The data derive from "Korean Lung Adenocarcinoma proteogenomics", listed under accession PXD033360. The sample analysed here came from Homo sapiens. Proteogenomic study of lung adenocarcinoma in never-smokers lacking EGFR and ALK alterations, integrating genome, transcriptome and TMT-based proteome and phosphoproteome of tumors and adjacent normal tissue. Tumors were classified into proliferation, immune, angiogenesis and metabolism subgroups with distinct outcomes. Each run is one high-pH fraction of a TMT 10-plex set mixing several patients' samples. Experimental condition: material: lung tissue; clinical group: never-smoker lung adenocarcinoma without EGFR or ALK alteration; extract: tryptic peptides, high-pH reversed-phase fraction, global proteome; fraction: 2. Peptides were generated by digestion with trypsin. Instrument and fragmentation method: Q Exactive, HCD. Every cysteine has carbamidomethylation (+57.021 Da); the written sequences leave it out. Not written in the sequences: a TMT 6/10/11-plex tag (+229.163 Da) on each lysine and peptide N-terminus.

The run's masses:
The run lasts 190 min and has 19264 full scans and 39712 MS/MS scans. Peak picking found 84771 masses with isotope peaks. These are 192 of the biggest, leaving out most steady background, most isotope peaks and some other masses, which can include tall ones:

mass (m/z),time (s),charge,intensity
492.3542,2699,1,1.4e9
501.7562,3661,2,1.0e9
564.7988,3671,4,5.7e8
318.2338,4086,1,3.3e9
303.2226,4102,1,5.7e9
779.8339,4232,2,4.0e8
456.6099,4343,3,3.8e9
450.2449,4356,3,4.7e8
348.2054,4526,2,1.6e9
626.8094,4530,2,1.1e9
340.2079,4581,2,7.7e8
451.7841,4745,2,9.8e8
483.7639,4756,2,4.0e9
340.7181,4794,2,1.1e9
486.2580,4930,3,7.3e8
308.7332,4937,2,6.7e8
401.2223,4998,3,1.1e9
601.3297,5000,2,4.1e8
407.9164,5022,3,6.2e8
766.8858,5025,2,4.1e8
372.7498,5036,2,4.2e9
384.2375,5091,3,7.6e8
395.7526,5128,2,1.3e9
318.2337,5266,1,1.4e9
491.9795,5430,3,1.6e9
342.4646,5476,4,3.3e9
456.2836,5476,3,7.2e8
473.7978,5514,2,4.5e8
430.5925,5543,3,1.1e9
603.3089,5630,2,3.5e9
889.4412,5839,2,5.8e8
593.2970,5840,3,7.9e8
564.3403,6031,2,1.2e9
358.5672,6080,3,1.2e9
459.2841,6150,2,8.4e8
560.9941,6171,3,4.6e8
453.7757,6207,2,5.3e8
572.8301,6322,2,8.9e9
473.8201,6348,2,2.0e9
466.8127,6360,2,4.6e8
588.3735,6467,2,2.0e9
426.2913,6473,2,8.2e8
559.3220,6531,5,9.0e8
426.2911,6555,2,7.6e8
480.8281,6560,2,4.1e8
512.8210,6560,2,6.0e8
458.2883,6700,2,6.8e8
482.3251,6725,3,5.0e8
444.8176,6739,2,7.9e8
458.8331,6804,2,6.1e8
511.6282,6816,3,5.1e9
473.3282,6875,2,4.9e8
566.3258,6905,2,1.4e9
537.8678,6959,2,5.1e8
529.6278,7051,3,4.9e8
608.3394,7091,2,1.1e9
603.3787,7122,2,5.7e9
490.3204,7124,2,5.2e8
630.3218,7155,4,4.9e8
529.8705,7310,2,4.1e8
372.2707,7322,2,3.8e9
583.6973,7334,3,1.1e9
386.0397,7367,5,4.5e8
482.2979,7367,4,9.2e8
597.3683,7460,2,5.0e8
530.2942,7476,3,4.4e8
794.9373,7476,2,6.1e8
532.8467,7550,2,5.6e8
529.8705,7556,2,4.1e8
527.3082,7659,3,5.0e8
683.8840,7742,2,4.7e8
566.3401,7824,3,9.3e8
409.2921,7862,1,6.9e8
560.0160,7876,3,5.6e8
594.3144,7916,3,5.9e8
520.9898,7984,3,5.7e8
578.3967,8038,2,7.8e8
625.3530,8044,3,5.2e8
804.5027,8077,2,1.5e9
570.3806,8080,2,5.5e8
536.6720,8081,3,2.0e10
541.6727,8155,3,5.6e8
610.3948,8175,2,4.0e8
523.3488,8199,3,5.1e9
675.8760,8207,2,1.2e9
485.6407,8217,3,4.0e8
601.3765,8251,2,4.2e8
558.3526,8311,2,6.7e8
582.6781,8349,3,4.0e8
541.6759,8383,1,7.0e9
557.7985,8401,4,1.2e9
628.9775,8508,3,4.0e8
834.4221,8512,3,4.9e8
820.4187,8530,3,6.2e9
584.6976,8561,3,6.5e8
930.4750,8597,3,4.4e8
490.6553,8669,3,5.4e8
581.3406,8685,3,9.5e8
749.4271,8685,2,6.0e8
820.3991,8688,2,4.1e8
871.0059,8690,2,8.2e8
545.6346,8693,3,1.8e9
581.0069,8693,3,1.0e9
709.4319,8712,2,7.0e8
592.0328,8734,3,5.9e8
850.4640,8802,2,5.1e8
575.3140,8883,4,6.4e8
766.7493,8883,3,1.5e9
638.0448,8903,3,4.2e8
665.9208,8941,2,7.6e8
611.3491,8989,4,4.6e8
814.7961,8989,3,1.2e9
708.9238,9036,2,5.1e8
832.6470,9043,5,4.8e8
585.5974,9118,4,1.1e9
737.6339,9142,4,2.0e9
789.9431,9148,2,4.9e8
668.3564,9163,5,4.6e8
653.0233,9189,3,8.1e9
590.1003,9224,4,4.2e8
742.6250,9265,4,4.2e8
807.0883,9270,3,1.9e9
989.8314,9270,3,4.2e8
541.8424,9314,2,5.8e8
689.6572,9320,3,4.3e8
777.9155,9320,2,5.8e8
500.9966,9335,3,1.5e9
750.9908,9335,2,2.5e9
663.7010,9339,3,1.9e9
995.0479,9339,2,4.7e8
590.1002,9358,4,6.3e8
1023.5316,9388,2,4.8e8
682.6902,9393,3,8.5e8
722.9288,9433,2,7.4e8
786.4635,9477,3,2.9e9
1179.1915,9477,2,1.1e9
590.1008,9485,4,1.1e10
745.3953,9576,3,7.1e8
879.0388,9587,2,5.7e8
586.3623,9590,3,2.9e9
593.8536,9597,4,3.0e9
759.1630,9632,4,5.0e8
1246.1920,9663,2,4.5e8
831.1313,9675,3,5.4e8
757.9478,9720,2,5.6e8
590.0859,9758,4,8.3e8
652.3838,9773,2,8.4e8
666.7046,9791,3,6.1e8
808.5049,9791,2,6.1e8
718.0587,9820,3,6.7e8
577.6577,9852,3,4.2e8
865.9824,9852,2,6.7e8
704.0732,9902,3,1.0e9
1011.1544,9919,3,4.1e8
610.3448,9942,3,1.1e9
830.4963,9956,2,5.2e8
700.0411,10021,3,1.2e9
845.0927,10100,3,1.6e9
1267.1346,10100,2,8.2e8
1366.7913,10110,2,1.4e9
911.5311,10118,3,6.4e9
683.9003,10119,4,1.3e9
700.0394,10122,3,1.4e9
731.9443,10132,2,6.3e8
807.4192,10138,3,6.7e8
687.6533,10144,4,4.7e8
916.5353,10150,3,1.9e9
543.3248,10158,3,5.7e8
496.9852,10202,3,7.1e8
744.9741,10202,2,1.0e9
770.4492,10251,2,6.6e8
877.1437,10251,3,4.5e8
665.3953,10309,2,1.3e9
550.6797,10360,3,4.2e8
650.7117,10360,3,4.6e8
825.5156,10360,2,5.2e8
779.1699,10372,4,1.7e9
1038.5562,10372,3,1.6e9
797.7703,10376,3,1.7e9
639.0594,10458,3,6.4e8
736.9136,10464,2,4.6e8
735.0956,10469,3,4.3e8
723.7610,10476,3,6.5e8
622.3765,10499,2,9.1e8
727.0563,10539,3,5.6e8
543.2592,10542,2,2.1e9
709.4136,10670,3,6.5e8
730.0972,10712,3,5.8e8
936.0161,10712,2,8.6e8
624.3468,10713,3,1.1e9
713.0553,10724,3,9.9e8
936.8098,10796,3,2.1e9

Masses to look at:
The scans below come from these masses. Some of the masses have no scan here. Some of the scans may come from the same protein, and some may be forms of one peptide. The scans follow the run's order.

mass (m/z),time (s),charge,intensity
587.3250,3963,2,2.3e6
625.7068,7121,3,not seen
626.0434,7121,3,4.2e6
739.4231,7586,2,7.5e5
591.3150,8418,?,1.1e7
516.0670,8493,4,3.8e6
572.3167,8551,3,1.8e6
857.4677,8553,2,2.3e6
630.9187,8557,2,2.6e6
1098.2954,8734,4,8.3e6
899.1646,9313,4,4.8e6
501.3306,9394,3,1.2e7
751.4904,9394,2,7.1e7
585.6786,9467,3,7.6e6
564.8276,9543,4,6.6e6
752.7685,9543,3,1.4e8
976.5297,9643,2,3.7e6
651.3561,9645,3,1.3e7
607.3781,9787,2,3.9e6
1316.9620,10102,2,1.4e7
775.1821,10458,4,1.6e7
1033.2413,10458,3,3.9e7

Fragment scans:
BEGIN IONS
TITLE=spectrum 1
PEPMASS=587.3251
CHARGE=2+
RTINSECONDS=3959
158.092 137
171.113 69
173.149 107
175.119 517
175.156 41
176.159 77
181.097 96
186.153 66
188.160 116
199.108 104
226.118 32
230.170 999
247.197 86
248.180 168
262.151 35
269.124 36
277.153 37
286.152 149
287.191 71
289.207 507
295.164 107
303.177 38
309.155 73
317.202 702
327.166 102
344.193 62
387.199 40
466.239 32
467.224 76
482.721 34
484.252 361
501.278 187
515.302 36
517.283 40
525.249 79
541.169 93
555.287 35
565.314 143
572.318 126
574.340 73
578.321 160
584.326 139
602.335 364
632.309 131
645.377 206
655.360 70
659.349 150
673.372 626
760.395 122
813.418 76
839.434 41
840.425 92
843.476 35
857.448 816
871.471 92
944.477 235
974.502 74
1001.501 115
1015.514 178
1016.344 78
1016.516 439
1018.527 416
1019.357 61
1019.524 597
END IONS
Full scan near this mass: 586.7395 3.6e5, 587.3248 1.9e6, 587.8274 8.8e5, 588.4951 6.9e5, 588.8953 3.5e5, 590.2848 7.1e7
Leading candidate: SPTSAPTQR, probability 99%
From: Tensin-2 (TNS2, Q63HR2)
Peak labels:
175.119 y1
303.177 y2
501.278 y4
572.318 y5
659.349 y6
760.395 y7
857.448 y8
317.202 b1
515.302 b3
602.335 b4
673.372 b5
871.471 b7
158.092 y1-NH3
286.152 y2-NH3
387.199 y3-NH3
484.252 y4-NH3
555.287 y5-NH3
839.434 y8-H2O
840.425 y8-NH3
584.326 b4-H2O
655.360 b5-H2O
289.207 a1
574.340 a4
645.377 a5
843.476 a7
578.321 parent-H2O^2
171.113 internal PT-CO
181.097 internal PT-H2O
199.108 internal PT
309.155 internal PTQ-H2O
327.166 internal PTQ
230.170 tag ion

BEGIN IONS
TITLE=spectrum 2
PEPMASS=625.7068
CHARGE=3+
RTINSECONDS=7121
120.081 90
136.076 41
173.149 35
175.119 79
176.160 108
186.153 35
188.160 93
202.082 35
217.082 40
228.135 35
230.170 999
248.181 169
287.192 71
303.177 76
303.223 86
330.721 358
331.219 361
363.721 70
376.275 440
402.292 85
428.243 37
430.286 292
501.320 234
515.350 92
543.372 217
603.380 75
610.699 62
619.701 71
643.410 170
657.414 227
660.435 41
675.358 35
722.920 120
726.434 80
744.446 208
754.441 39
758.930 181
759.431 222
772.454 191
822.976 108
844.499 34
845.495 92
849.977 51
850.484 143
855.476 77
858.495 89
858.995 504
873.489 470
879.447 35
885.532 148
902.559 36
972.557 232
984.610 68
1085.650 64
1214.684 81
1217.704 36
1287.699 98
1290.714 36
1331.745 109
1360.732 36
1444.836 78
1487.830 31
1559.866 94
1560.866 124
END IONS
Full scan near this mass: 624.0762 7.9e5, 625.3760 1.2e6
Leading candidate: TVLNSEVLEQRK selected as M+1, probability 99%
From: Shootin-1 (SHTN1, A0MZ66)
Peak labels:
376.275 y1
660.435 y3
330.721 y3^2
902.559 y5
501.320 y6^2
1217.704 y8
1331.745 y9
1444.836 y10
722.920 y10^2
772.454 y11^2
331.219 b1
430.286 b2
543.372 b3
657.414 b4
744.446 b5
873.489 b6
972.557 b7
1085.650 b8
1214.684 b9
515.350 y2-NH3
643.410 y3-NH3
885.532 y5-NH3
984.610 y6-NH3
726.434 b5-H2O
855.476 b6-H2O
303.223 a1
402.292 a2
845.495 a6
619.701 parent-NH3^3
202.082 internal NS
217.082 internal SE
228.135 internal LN
230.170 tag ion

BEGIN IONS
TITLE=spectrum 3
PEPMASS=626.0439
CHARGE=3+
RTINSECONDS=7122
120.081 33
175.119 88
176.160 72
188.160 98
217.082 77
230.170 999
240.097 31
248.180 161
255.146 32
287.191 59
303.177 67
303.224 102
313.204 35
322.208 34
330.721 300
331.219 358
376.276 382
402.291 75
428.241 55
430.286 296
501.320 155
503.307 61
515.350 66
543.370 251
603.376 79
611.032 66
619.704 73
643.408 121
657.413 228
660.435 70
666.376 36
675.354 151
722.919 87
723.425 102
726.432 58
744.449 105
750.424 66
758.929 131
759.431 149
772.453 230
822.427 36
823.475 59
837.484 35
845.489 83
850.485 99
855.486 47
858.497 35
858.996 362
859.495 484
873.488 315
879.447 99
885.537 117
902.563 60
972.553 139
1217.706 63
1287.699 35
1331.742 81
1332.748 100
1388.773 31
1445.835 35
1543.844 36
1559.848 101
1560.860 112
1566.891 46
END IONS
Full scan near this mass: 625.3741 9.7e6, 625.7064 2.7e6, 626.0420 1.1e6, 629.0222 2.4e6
Leading candidate: TVLNSEVLEQRK selected as M+2, probability 99%
From: Shootin-1 (SHTN1, A0MZ66)
Peak labels:
376.276 y1
660.435 y3
330.721 y3^2
902.563 y5
501.320 y6^2
1217.706 y8
1331.742 y9
666.376 y9^2
722.919 y10^2
772.453 y11^2
331.219 b1
430.286 b2
543.370 b3
657.413 b4
744.449 b5
873.488 b6
972.553 b7
515.350 y2-NH3
643.408 y3-NH3
322.208 y3-NH3^2
885.537 y5-NH3
726.432 b5-H2O
303.224 a1
402.291 a2
845.489 a6
619.704 parent-NH3^3
217.082 internal SE
230.170 tag ion
723.425 y10^2 13C
1332.748 y9 13C

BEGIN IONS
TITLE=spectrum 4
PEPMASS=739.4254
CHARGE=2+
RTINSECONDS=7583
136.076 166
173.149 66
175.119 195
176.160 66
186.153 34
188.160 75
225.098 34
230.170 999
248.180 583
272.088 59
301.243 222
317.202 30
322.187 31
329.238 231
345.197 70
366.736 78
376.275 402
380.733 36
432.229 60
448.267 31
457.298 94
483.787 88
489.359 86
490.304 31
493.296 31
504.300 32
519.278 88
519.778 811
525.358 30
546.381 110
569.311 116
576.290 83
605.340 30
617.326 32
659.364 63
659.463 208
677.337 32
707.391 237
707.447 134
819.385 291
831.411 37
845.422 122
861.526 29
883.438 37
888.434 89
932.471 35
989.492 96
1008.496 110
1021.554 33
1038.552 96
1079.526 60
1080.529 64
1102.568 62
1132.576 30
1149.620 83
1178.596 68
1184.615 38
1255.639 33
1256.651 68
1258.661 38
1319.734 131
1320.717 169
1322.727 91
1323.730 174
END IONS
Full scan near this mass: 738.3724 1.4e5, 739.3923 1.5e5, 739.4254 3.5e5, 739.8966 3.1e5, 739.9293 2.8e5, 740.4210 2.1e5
Leading candidate: VQCSDLGLK, probability 99%
From: Biglycan (BGN, P21810)
Peak labels:
376.275 y1
489.359 y2
546.381 y3
659.463 y4
861.526 y6
1021.554 y7
1149.620 y8
329.238 b1
457.298 b2
617.326 b3
819.385 b5
932.471 b6
989.492 b7
1102.568 b8
1132.576 y8-NH3
301.243 a1
230.170 tag ion

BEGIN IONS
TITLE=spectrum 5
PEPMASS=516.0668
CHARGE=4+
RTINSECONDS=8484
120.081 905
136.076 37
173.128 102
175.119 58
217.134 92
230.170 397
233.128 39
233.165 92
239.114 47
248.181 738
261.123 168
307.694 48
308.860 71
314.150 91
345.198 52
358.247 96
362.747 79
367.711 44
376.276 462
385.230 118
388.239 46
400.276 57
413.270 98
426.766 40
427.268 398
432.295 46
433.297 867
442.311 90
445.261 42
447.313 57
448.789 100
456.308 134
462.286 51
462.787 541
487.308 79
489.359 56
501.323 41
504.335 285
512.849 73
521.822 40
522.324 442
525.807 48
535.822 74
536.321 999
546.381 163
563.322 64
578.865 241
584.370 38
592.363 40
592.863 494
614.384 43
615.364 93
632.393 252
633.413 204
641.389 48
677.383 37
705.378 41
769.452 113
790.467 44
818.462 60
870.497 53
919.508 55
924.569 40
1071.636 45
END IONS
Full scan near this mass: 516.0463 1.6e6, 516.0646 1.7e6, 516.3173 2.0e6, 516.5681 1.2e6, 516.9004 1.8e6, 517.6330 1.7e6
Leading candidate: KHEAFLPFSLGK, probability 99%
From: Cytochrome P450 2S1 (CYP2S1, Q96SQ9)
Peak labels:
376.276 y1
433.297 y2
546.381 y3
633.413 y4
362.747 b2^2
427.268 b3^2
924.569 b4
462.787 b4^2
308.860 b4^3
1071.636 b5
536.321 b5^2
592.863 b6^2
641.389 b7^2
120.081 immonium F
230.170 tag ion

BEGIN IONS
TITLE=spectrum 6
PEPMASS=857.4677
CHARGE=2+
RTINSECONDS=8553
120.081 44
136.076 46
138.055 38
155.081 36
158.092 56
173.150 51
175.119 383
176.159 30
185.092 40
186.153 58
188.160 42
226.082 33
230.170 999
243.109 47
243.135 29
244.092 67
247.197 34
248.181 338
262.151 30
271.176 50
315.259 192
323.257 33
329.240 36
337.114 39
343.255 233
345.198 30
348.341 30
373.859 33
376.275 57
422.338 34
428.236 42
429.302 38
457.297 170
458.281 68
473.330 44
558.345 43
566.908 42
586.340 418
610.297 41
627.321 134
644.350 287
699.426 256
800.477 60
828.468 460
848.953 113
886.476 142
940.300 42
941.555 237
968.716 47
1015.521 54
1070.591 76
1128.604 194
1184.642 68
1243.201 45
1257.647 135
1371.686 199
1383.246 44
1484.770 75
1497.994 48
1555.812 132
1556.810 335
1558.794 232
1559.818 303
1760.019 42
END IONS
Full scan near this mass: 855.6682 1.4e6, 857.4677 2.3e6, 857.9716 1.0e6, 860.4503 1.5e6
Leading candidate: LNELELENQNLR, probability 99%
From: Pleckstrin homology domain-containing family H member 2 (PLEKHH2, Q8IVE3)
Peak labels:
175.119 y1
644.350 y5
886.476 y7
1015.521 y8
1128.604 y9
1257.647 y10
1371.686 y11
343.255 b1
457.297 b2
586.340 b3
699.426 b4
828.468 b5
941.555 b6
1070.591 b7
1184.642 b8
158.092 y1-NH3
271.176 y2-NH3
627.321 y5-NH3
315.259 a1
429.302 a2
558.345 a3
800.477 a5
848.953 parent-NH3^2
226.082 internal NE-H2O
243.109 internal NQ
243.135 internal EL
244.092 internal NE
230.170 tag ion

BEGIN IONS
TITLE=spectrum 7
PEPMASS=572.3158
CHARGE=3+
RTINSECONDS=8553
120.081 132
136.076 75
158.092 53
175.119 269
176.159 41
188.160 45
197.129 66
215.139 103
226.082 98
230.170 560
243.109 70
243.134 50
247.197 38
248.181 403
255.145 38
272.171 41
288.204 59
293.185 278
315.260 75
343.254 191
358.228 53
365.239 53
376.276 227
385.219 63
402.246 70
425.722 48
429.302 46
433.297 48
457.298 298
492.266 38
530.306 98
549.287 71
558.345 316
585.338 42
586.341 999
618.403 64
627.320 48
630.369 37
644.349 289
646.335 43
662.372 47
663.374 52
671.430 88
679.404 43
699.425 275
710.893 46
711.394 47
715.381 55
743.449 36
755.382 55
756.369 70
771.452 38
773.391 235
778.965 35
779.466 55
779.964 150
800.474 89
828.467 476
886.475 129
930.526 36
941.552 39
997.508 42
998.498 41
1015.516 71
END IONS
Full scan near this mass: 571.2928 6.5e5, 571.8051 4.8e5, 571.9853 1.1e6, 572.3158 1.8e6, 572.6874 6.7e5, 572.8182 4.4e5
Leading candidate: LNELELENQNLR selected as M+1, probability 99%
From: Pleckstrin homology domain-containing family H member 2 (PLEKHH2, Q8IVE3)
Peak labels:
175.119 y1
288.204 y2
402.246 y3
530.306 y4
644.349 y5
773.391 y6
886.475 y7
1015.516 y8
343.254 b1
457.298 b2
586.341 b3
699.425 b4
828.467 b5
941.552 b6
158.092 y1-NH3
385.219 y3-NH3
627.320 y5-NH3
755.382 y6-H2O
756.369 y6-NH3
997.508 y8-H2O
998.498 y8-NH3
315.260 a1
429.302 a2
558.345 a3
671.430 a4
800.474 a5
215.139 internal EL-CO
243.109 internal NQ
243.134 internal EL
230.170 tag ion

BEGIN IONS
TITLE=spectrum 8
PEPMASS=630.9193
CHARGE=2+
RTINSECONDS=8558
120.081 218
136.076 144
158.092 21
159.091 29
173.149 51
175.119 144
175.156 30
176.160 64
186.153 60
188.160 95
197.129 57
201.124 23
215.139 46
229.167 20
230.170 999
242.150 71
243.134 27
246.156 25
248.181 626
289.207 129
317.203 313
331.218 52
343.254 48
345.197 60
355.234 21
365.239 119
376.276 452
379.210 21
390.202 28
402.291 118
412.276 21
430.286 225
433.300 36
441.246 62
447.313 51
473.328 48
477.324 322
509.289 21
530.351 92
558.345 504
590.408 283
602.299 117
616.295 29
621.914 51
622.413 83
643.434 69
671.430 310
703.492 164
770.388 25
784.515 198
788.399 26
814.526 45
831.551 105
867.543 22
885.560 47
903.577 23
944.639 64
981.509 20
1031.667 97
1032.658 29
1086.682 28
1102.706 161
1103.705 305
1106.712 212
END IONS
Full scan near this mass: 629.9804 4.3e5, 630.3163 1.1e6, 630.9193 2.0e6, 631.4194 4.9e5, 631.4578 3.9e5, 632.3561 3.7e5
Leading candidate: SLQLLTK, probability 80%; SLQLITK, probability 20%
Mass alone cannot separate the I and L versions.
From: E3 ubiquitin-protein ligase TRIM13 (TRIM13, O60858) (or a close relative)
Peak labels under the best match:
376.276 y1
477.324 y2
590.408 y3
703.492 y4
831.551 y5
944.639 y6
317.203 b1
430.286 b2
558.345 b3
671.430 b4
784.515 b5
885.560 b6
814.526 y5-NH3
412.276 b2-H2O
867.543 b6-H2O
289.207 a1
402.291 a2
530.351 a3
643.434 a4
621.914 parent-H2O^2
197.129 internal LT-H2O
215.139 internal LT
242.150 internal LQ
355.234 internal LQL
230.170 tag ion

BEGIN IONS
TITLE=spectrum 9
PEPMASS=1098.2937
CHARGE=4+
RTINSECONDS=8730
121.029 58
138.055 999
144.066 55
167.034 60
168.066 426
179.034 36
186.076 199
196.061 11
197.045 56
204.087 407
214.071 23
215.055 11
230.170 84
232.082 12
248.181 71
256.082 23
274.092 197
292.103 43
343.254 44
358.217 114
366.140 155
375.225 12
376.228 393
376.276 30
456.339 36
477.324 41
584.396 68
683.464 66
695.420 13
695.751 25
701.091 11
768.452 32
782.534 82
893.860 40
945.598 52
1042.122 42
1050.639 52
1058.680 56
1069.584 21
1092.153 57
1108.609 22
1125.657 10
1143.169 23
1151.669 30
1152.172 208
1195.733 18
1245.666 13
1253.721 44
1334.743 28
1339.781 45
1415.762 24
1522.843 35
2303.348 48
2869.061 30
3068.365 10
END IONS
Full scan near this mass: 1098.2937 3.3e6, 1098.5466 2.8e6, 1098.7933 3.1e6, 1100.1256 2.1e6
Leading candidate: LLQVVYLHSNNITK, glycosylated (about 2288 Da of glycan, composition uncertain), taking the precursor as the M+2 isotope peak, probability 90%
From: Biglycan (BGN, P21810)
Peak labels:
376.276 y1
477.324 y2
343.254 b1
456.339 b2
584.396 b3
683.464 b4
782.534 b5
945.598 b6
1058.680 b7
1195.733 b8
138.055 oxonium HexNAc fragment
144.066 oxonium HexNAc fragment
168.066 oxonium HexNAc-2H2O
186.076 oxonium HexNAc-H2O
204.087 oxonium HexNAc
274.092 oxonium NeuAc-H2O
292.103 oxonium NeuAc
366.140 oxonium HexHexNAc
768.452 Y1^3
1050.639 Y0^2
1152.172 Y1^2
1253.721 Y2^2
1334.743 Y3^2
1415.762 Y4^2
2303.348 Y1
230.170 tag ion

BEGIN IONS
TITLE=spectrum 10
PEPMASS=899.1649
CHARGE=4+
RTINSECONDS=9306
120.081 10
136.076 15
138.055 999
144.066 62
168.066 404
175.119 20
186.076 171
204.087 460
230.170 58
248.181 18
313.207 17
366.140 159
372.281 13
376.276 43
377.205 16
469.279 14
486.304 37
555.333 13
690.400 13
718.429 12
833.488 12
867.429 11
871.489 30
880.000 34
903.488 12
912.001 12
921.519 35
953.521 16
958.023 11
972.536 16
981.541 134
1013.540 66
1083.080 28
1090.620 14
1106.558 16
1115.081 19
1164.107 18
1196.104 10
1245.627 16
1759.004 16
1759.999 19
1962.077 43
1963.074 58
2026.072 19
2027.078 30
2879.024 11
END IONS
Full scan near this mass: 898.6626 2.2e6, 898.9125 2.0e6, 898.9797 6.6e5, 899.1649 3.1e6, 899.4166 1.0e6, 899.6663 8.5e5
Leading candidate: M(ox)IENGSLSFLPTLR, glycosylated (about 1769 Da of glycan, composition uncertain), taking the precursor as the M+2 isotope peak, probability 90%
From: Biglycan (BGN, P21810)
Peak labels:
175.119 y1
486.304 y4
833.488 y7
1090.620 y10
377.205 b1
469.279 y4-NH3
555.333 b3-CH4SO
138.055 oxonium HexNAc fragment
144.066 oxonium HexNAc fragment
168.066 oxonium HexNAc-2H2O
186.076 oxonium HexNAc-H2O
204.087 oxonium HexNAc
366.140 oxonium HexHexNAc
912.001 Y0^2
1013.540 Y1^2
1115.081 Y2^2
1196.104 Y3^2
2026.072 Y1
120.081 immonium F
230.170 tag ion
2027.078 Y1 13C

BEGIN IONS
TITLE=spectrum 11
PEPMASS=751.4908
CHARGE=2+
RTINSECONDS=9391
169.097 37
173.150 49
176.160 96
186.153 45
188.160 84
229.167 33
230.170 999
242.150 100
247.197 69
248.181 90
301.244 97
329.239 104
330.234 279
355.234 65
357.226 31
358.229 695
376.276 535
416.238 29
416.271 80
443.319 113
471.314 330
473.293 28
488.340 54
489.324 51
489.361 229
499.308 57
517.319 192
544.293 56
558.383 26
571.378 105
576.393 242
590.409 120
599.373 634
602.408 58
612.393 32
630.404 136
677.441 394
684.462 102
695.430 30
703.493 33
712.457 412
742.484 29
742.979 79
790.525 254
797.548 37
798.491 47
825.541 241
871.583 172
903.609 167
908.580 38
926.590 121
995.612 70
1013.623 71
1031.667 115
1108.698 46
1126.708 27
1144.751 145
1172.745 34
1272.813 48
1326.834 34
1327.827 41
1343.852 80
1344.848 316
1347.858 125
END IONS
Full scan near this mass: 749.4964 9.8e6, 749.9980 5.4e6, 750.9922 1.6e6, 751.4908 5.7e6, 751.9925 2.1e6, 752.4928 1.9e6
Leading candidate: QLQLITSLK, probability 99%
From: Shootin-1 (SHTN1, A0MZ66)
Peak labels:
376.276 y1
489.361 y2
576.393 y3
677.441 y4
790.525 y5
903.609 y6
1031.667 y7
1144.751 y8
358.229 b1
471.314 b2
599.373 b3
712.457 b4
825.541 b5
926.590 b6
1013.623 b7
1126.708 b8
558.383 y3-H2O
695.430 b4-NH3
908.580 b6-H2O
995.612 b7-H2O
1108.698 b8-H2O
330.234 a1
443.319 a2
571.378 a3
684.462 a4
797.548 a5
742.484 parent-H2O^2
742.979 parent-NH3^2
242.150 internal LQ
355.234 internal LQL
230.170 tag ion

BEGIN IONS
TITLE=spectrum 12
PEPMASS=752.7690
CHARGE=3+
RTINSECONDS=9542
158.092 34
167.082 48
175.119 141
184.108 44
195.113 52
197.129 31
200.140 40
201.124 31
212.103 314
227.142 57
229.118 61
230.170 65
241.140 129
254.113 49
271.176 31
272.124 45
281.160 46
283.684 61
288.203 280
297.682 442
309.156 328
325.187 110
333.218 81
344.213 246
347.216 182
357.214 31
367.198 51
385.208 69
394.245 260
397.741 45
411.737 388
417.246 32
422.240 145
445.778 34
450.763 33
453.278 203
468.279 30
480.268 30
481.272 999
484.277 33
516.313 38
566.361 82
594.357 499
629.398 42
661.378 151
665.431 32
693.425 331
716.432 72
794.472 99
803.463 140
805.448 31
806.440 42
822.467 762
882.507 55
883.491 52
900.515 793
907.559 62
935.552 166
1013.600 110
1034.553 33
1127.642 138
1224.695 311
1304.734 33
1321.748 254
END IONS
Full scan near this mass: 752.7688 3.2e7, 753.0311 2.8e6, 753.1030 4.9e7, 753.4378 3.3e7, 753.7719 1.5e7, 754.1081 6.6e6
Leading candidate: NHLVEIPPNLPSSLVELR, probability 99%
From: Biglycan (BGN, P21810)
Peak labels:
175.119 y1
288.203 y2
417.246 y3
516.313 y4
629.398 y5
716.432 y6
803.463 y7
900.515 y8
450.763 y8^2
1013.600 y9
1127.642 y10
1224.695 y11
1321.748 y12
661.378 y12^2
344.213 b1
481.272 b2
241.140 b2^2
594.357 b3
297.682 b3^2
693.425 b4
347.216 b4^2
822.467 b5
411.737 b5^2
935.552 b6
468.279 b6^2
158.092 y1-NH3
271.176 y2-NH3
882.507 y8-H2O
883.491 y8-NH3
805.448 b5-NH3
453.278 a2
566.361 a3
665.431 a4
794.472 a5
907.559 a6
184.108 internal PN-CO
195.113 internal PP
201.124 internal SL
212.103 internal PN
229.118 internal VE
254.113 internal PSS-H2O
272.124 internal PSS
309.156 internal PPN
325.187 internal PNL
385.208 internal LPSS
422.240 internal IPPN
484.277 internal PSSLV
230.170 tag ion

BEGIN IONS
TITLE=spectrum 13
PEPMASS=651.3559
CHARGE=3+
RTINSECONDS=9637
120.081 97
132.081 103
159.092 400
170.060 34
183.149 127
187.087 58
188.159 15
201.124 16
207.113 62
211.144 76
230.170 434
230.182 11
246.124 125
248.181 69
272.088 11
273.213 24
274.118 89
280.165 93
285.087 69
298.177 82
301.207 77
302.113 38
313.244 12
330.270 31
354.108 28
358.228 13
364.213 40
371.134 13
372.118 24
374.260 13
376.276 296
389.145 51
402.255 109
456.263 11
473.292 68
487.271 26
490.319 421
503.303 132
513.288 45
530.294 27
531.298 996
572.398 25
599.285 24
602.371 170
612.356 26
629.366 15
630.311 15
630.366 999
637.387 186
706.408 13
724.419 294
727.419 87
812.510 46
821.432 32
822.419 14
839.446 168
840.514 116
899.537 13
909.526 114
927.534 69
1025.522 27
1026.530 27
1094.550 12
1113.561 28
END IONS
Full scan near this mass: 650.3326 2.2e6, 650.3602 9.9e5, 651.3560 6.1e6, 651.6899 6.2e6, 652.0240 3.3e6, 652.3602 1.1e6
Leading candidate: ATEVPLSWDSFNK, probability 99%
From: Scinderin (SCIN, Q9Y6U3)
Peak labels:
376.276 y1
490.319 y2
637.387 y3
724.419 y4
839.446 y5
1025.522 y6
301.207 b1
402.255 b2
531.298 b3
630.366 b4
727.419 b5
927.534 b7
473.292 y2-NH3
706.408 y4-H2O
821.432 y5-H2O
822.419 y5-NH3
1094.550 y7-H2O
513.288 b3-H2O
612.356 b4-H2O
909.526 b7-H2O
273.213 a1
374.260 a2
503.303 a3
602.371 a4
899.537 a7
183.149 internal PL-CO
201.124 internal LS
211.144 internal PL
246.124 internal SW-CO
274.118 internal SW
280.165 internal PLS-H2O
298.177 internal PLS
302.113 internal WD
371.134 internal SWD-H2O
389.145 internal SWD
599.285 internal PLSWD
120.081 immonium F
159.092 immonium W
230.170 tag ion
1026.530 y6 13C

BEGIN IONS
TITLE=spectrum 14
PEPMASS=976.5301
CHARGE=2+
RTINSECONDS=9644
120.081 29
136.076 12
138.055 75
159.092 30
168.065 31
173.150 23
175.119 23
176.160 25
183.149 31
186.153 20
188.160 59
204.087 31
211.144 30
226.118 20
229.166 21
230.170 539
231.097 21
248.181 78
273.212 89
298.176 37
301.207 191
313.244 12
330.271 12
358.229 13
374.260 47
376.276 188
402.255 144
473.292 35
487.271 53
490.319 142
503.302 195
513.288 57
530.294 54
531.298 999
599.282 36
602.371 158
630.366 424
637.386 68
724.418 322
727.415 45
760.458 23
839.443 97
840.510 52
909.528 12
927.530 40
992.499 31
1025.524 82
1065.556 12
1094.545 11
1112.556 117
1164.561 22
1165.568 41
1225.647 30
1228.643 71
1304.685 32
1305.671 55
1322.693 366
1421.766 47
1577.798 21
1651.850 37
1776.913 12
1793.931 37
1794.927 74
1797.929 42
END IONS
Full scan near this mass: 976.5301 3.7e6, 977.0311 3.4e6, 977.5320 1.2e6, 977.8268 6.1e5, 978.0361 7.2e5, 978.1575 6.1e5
Same neutral mass as scan 13, in a different charge state and at about the same time. Shared peaks include scan 13's b5, b7, y1, y2, y3, y4, y5 and y6.
Leading candidate: ATEVPLSWDSFNK, probability 99%
From: Scinderin (SCIN, Q9Y6U3)
Peak labels:
376.276 y1
490.319 y2
637.386 y3
724.418 y4
839.443 y5
1025.524 y6
1112.556 y7
1225.647 y8
1322.693 y9
1421.766 y10
1651.850 y12
301.207 b1
402.255 b2
531.298 b3
630.366 b4
727.415 b5
840.510 b6
927.530 b7
1228.643 b9
473.292 y2-NH3
1094.545 y7-H2O
1304.685 y9-H2O
1305.671 y9-NH3
513.288 b3-H2O
909.528 b7-H2O
273.212 a1
374.260 a2
503.302 a3
602.371 a4
183.149 internal PL-CO
211.144 internal PL
231.097 internal TE
298.176 internal PLS
599.282 internal PLSWD
120.081 immonium F
159.092 immonium W
230.170 tag ion

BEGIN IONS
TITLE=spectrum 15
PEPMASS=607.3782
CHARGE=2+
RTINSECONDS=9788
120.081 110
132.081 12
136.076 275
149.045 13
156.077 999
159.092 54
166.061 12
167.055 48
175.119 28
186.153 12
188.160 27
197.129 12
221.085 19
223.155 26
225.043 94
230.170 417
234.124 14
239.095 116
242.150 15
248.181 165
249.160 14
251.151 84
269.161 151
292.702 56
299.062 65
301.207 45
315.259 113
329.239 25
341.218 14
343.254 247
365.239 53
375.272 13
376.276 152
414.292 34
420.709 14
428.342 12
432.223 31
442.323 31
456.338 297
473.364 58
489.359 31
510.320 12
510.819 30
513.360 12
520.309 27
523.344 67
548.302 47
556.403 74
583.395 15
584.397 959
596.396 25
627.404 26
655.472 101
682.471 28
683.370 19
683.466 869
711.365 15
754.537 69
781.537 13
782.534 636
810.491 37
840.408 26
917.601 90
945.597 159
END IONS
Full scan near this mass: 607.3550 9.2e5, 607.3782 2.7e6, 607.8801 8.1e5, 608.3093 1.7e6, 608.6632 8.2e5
Leading candidate: LLQVVYLH, probability 99%
From: Biglycan (BGN, P21810)
Peak labels:
156.077 y1
269.161 y2
432.223 y3
343.254 b1
456.338 b2
584.397 b3
683.466 b4
782.534 b5
945.597 b6
251.151 y2-H2O
315.259 a1
428.342 a2
556.403 a3
655.472 a4
754.537 a5
917.601 a6
242.150 internal LQ
341.218 internal LQV
136.076 immonium Y
230.170 tag ion

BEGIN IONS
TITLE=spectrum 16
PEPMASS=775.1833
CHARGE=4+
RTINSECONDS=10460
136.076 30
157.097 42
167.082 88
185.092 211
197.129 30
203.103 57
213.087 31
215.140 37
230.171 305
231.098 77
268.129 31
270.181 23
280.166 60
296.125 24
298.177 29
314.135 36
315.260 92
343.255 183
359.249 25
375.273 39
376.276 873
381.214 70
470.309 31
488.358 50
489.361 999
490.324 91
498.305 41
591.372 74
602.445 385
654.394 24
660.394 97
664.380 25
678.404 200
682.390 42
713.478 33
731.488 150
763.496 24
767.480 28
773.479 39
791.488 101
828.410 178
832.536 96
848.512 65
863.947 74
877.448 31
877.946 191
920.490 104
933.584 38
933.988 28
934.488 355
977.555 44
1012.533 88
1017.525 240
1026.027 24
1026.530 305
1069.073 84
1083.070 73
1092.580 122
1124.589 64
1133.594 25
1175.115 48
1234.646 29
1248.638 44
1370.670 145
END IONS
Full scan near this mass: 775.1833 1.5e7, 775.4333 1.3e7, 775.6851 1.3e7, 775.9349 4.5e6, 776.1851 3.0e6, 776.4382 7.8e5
Leading candidate: IFTSIGEDYDERVLPSITTEILK, probability 99%
From: Prohibitin 1 (PHB1, P35232)
Peak labels:
376.276 y1
489.361 y2
602.445 y3
731.488 y4
832.536 y5
933.584 y6
343.255 b1
490.324 b2
591.372 b3
678.404 b4
791.488 b5
848.512 b6
977.555 b7
1092.580 b8
1370.670 b10
828.410 b12^2
877.946 b13^2
934.488 b14^2
1026.530 b16^2
1083.070 b17^2
1133.594 b18^2
1248.638 b20^2
359.249 y1-NH3
713.478 y4-H2O
660.394 b4-H2O
773.479 b5-H2O
1017.525 b16-H2O^2
1124.589 b18-H2O^2
1175.115 b19-H2O^2
315.260 a1
763.496 a5
157.097 internal PS-CO
167.082 internal PS-H2O
185.092 internal PS
197.129 internal IT-H2O
203.103 internal TT
213.087 internal TE-H2O
215.140 internal IT
231.098 internal TE
280.166 internal LPS-H2O
298.177 internal LPS
498.305 internal ERVL
136.076 immonium Y
230.171 tag ion

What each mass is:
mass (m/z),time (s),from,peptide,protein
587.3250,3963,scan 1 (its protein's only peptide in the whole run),SPTSAPTQR,TNS2 (rests on one peptide)
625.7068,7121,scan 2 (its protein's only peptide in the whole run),TVLNSEVLEQRK selected as M+1,SHTN1 (rests on one peptide)
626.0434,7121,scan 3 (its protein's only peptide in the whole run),TVLNSEVLEQRK selected as M+2,SHTN1 (rests on one peptide)
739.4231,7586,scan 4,VQCSDLGLK,BGN
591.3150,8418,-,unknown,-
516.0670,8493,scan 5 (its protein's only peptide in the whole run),KHEAFLPFSLGK,CYP2S1 (rests on one peptide)
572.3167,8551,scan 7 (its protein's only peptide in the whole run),LNELELENQNLR selected as M+1,PLEKHH2 (rests on one peptide)
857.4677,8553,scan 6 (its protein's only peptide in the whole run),LNELELENQNLR,PLEKHH2 (rests on one peptide)
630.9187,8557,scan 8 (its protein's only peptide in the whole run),SLQLLTK (I or L uncertain),TRIM13 (or a close relative) (rests on one peptide)
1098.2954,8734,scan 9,"LLQVVYLHSNNITK carrying about 2288 Da of N-glycan of unsettled composition, taking the precursor as the M+2 isotope peak",BGN
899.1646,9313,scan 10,"M(ox)IENGSLSFLPTLR plus an N-glycan near 1769 Da; its composition is open, taking the precursor as the M+2 isotope peak",BGN
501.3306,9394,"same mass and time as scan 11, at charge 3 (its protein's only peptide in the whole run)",QLQLITSLK,SHTN1 (rests on one peptide)
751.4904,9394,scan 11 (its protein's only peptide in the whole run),QLQLITSLK,SHTN1 (rests on one peptide)
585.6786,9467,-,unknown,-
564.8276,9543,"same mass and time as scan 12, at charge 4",NHLVEIPPNLPSSLVELR,BGN
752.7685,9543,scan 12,NHLVEIPPNLPSSLVELR,BGN
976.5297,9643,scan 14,ATEVPLSWDSFNK,SCIN
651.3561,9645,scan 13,ATEVPLSWDSFNK,SCIN
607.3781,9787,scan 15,LLQVVYLH,BGN
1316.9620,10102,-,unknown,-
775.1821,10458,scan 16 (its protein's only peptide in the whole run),IFTSIGEDYDERVLPSITTEILK,PHB1 (rests on one peptide)
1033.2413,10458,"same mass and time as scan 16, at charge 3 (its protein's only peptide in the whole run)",IFTSIGEDYDERVLPSITTEILK,PHB1 (rests on one peptide)

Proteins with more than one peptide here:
- Scans 2, 3 and 11: 2 peptides of Shootin-1 (SHTN1, A0MZ66). These scans cover residues 9-17 and 187-198 of its 631 residues.
- Scans 4, 9, 10, 12 and 15: 5 peptides of Biglycan (BGN, P21810). These scans cover residues 74-82, 148-165, 267-280 and 301-314 of its 368 residues.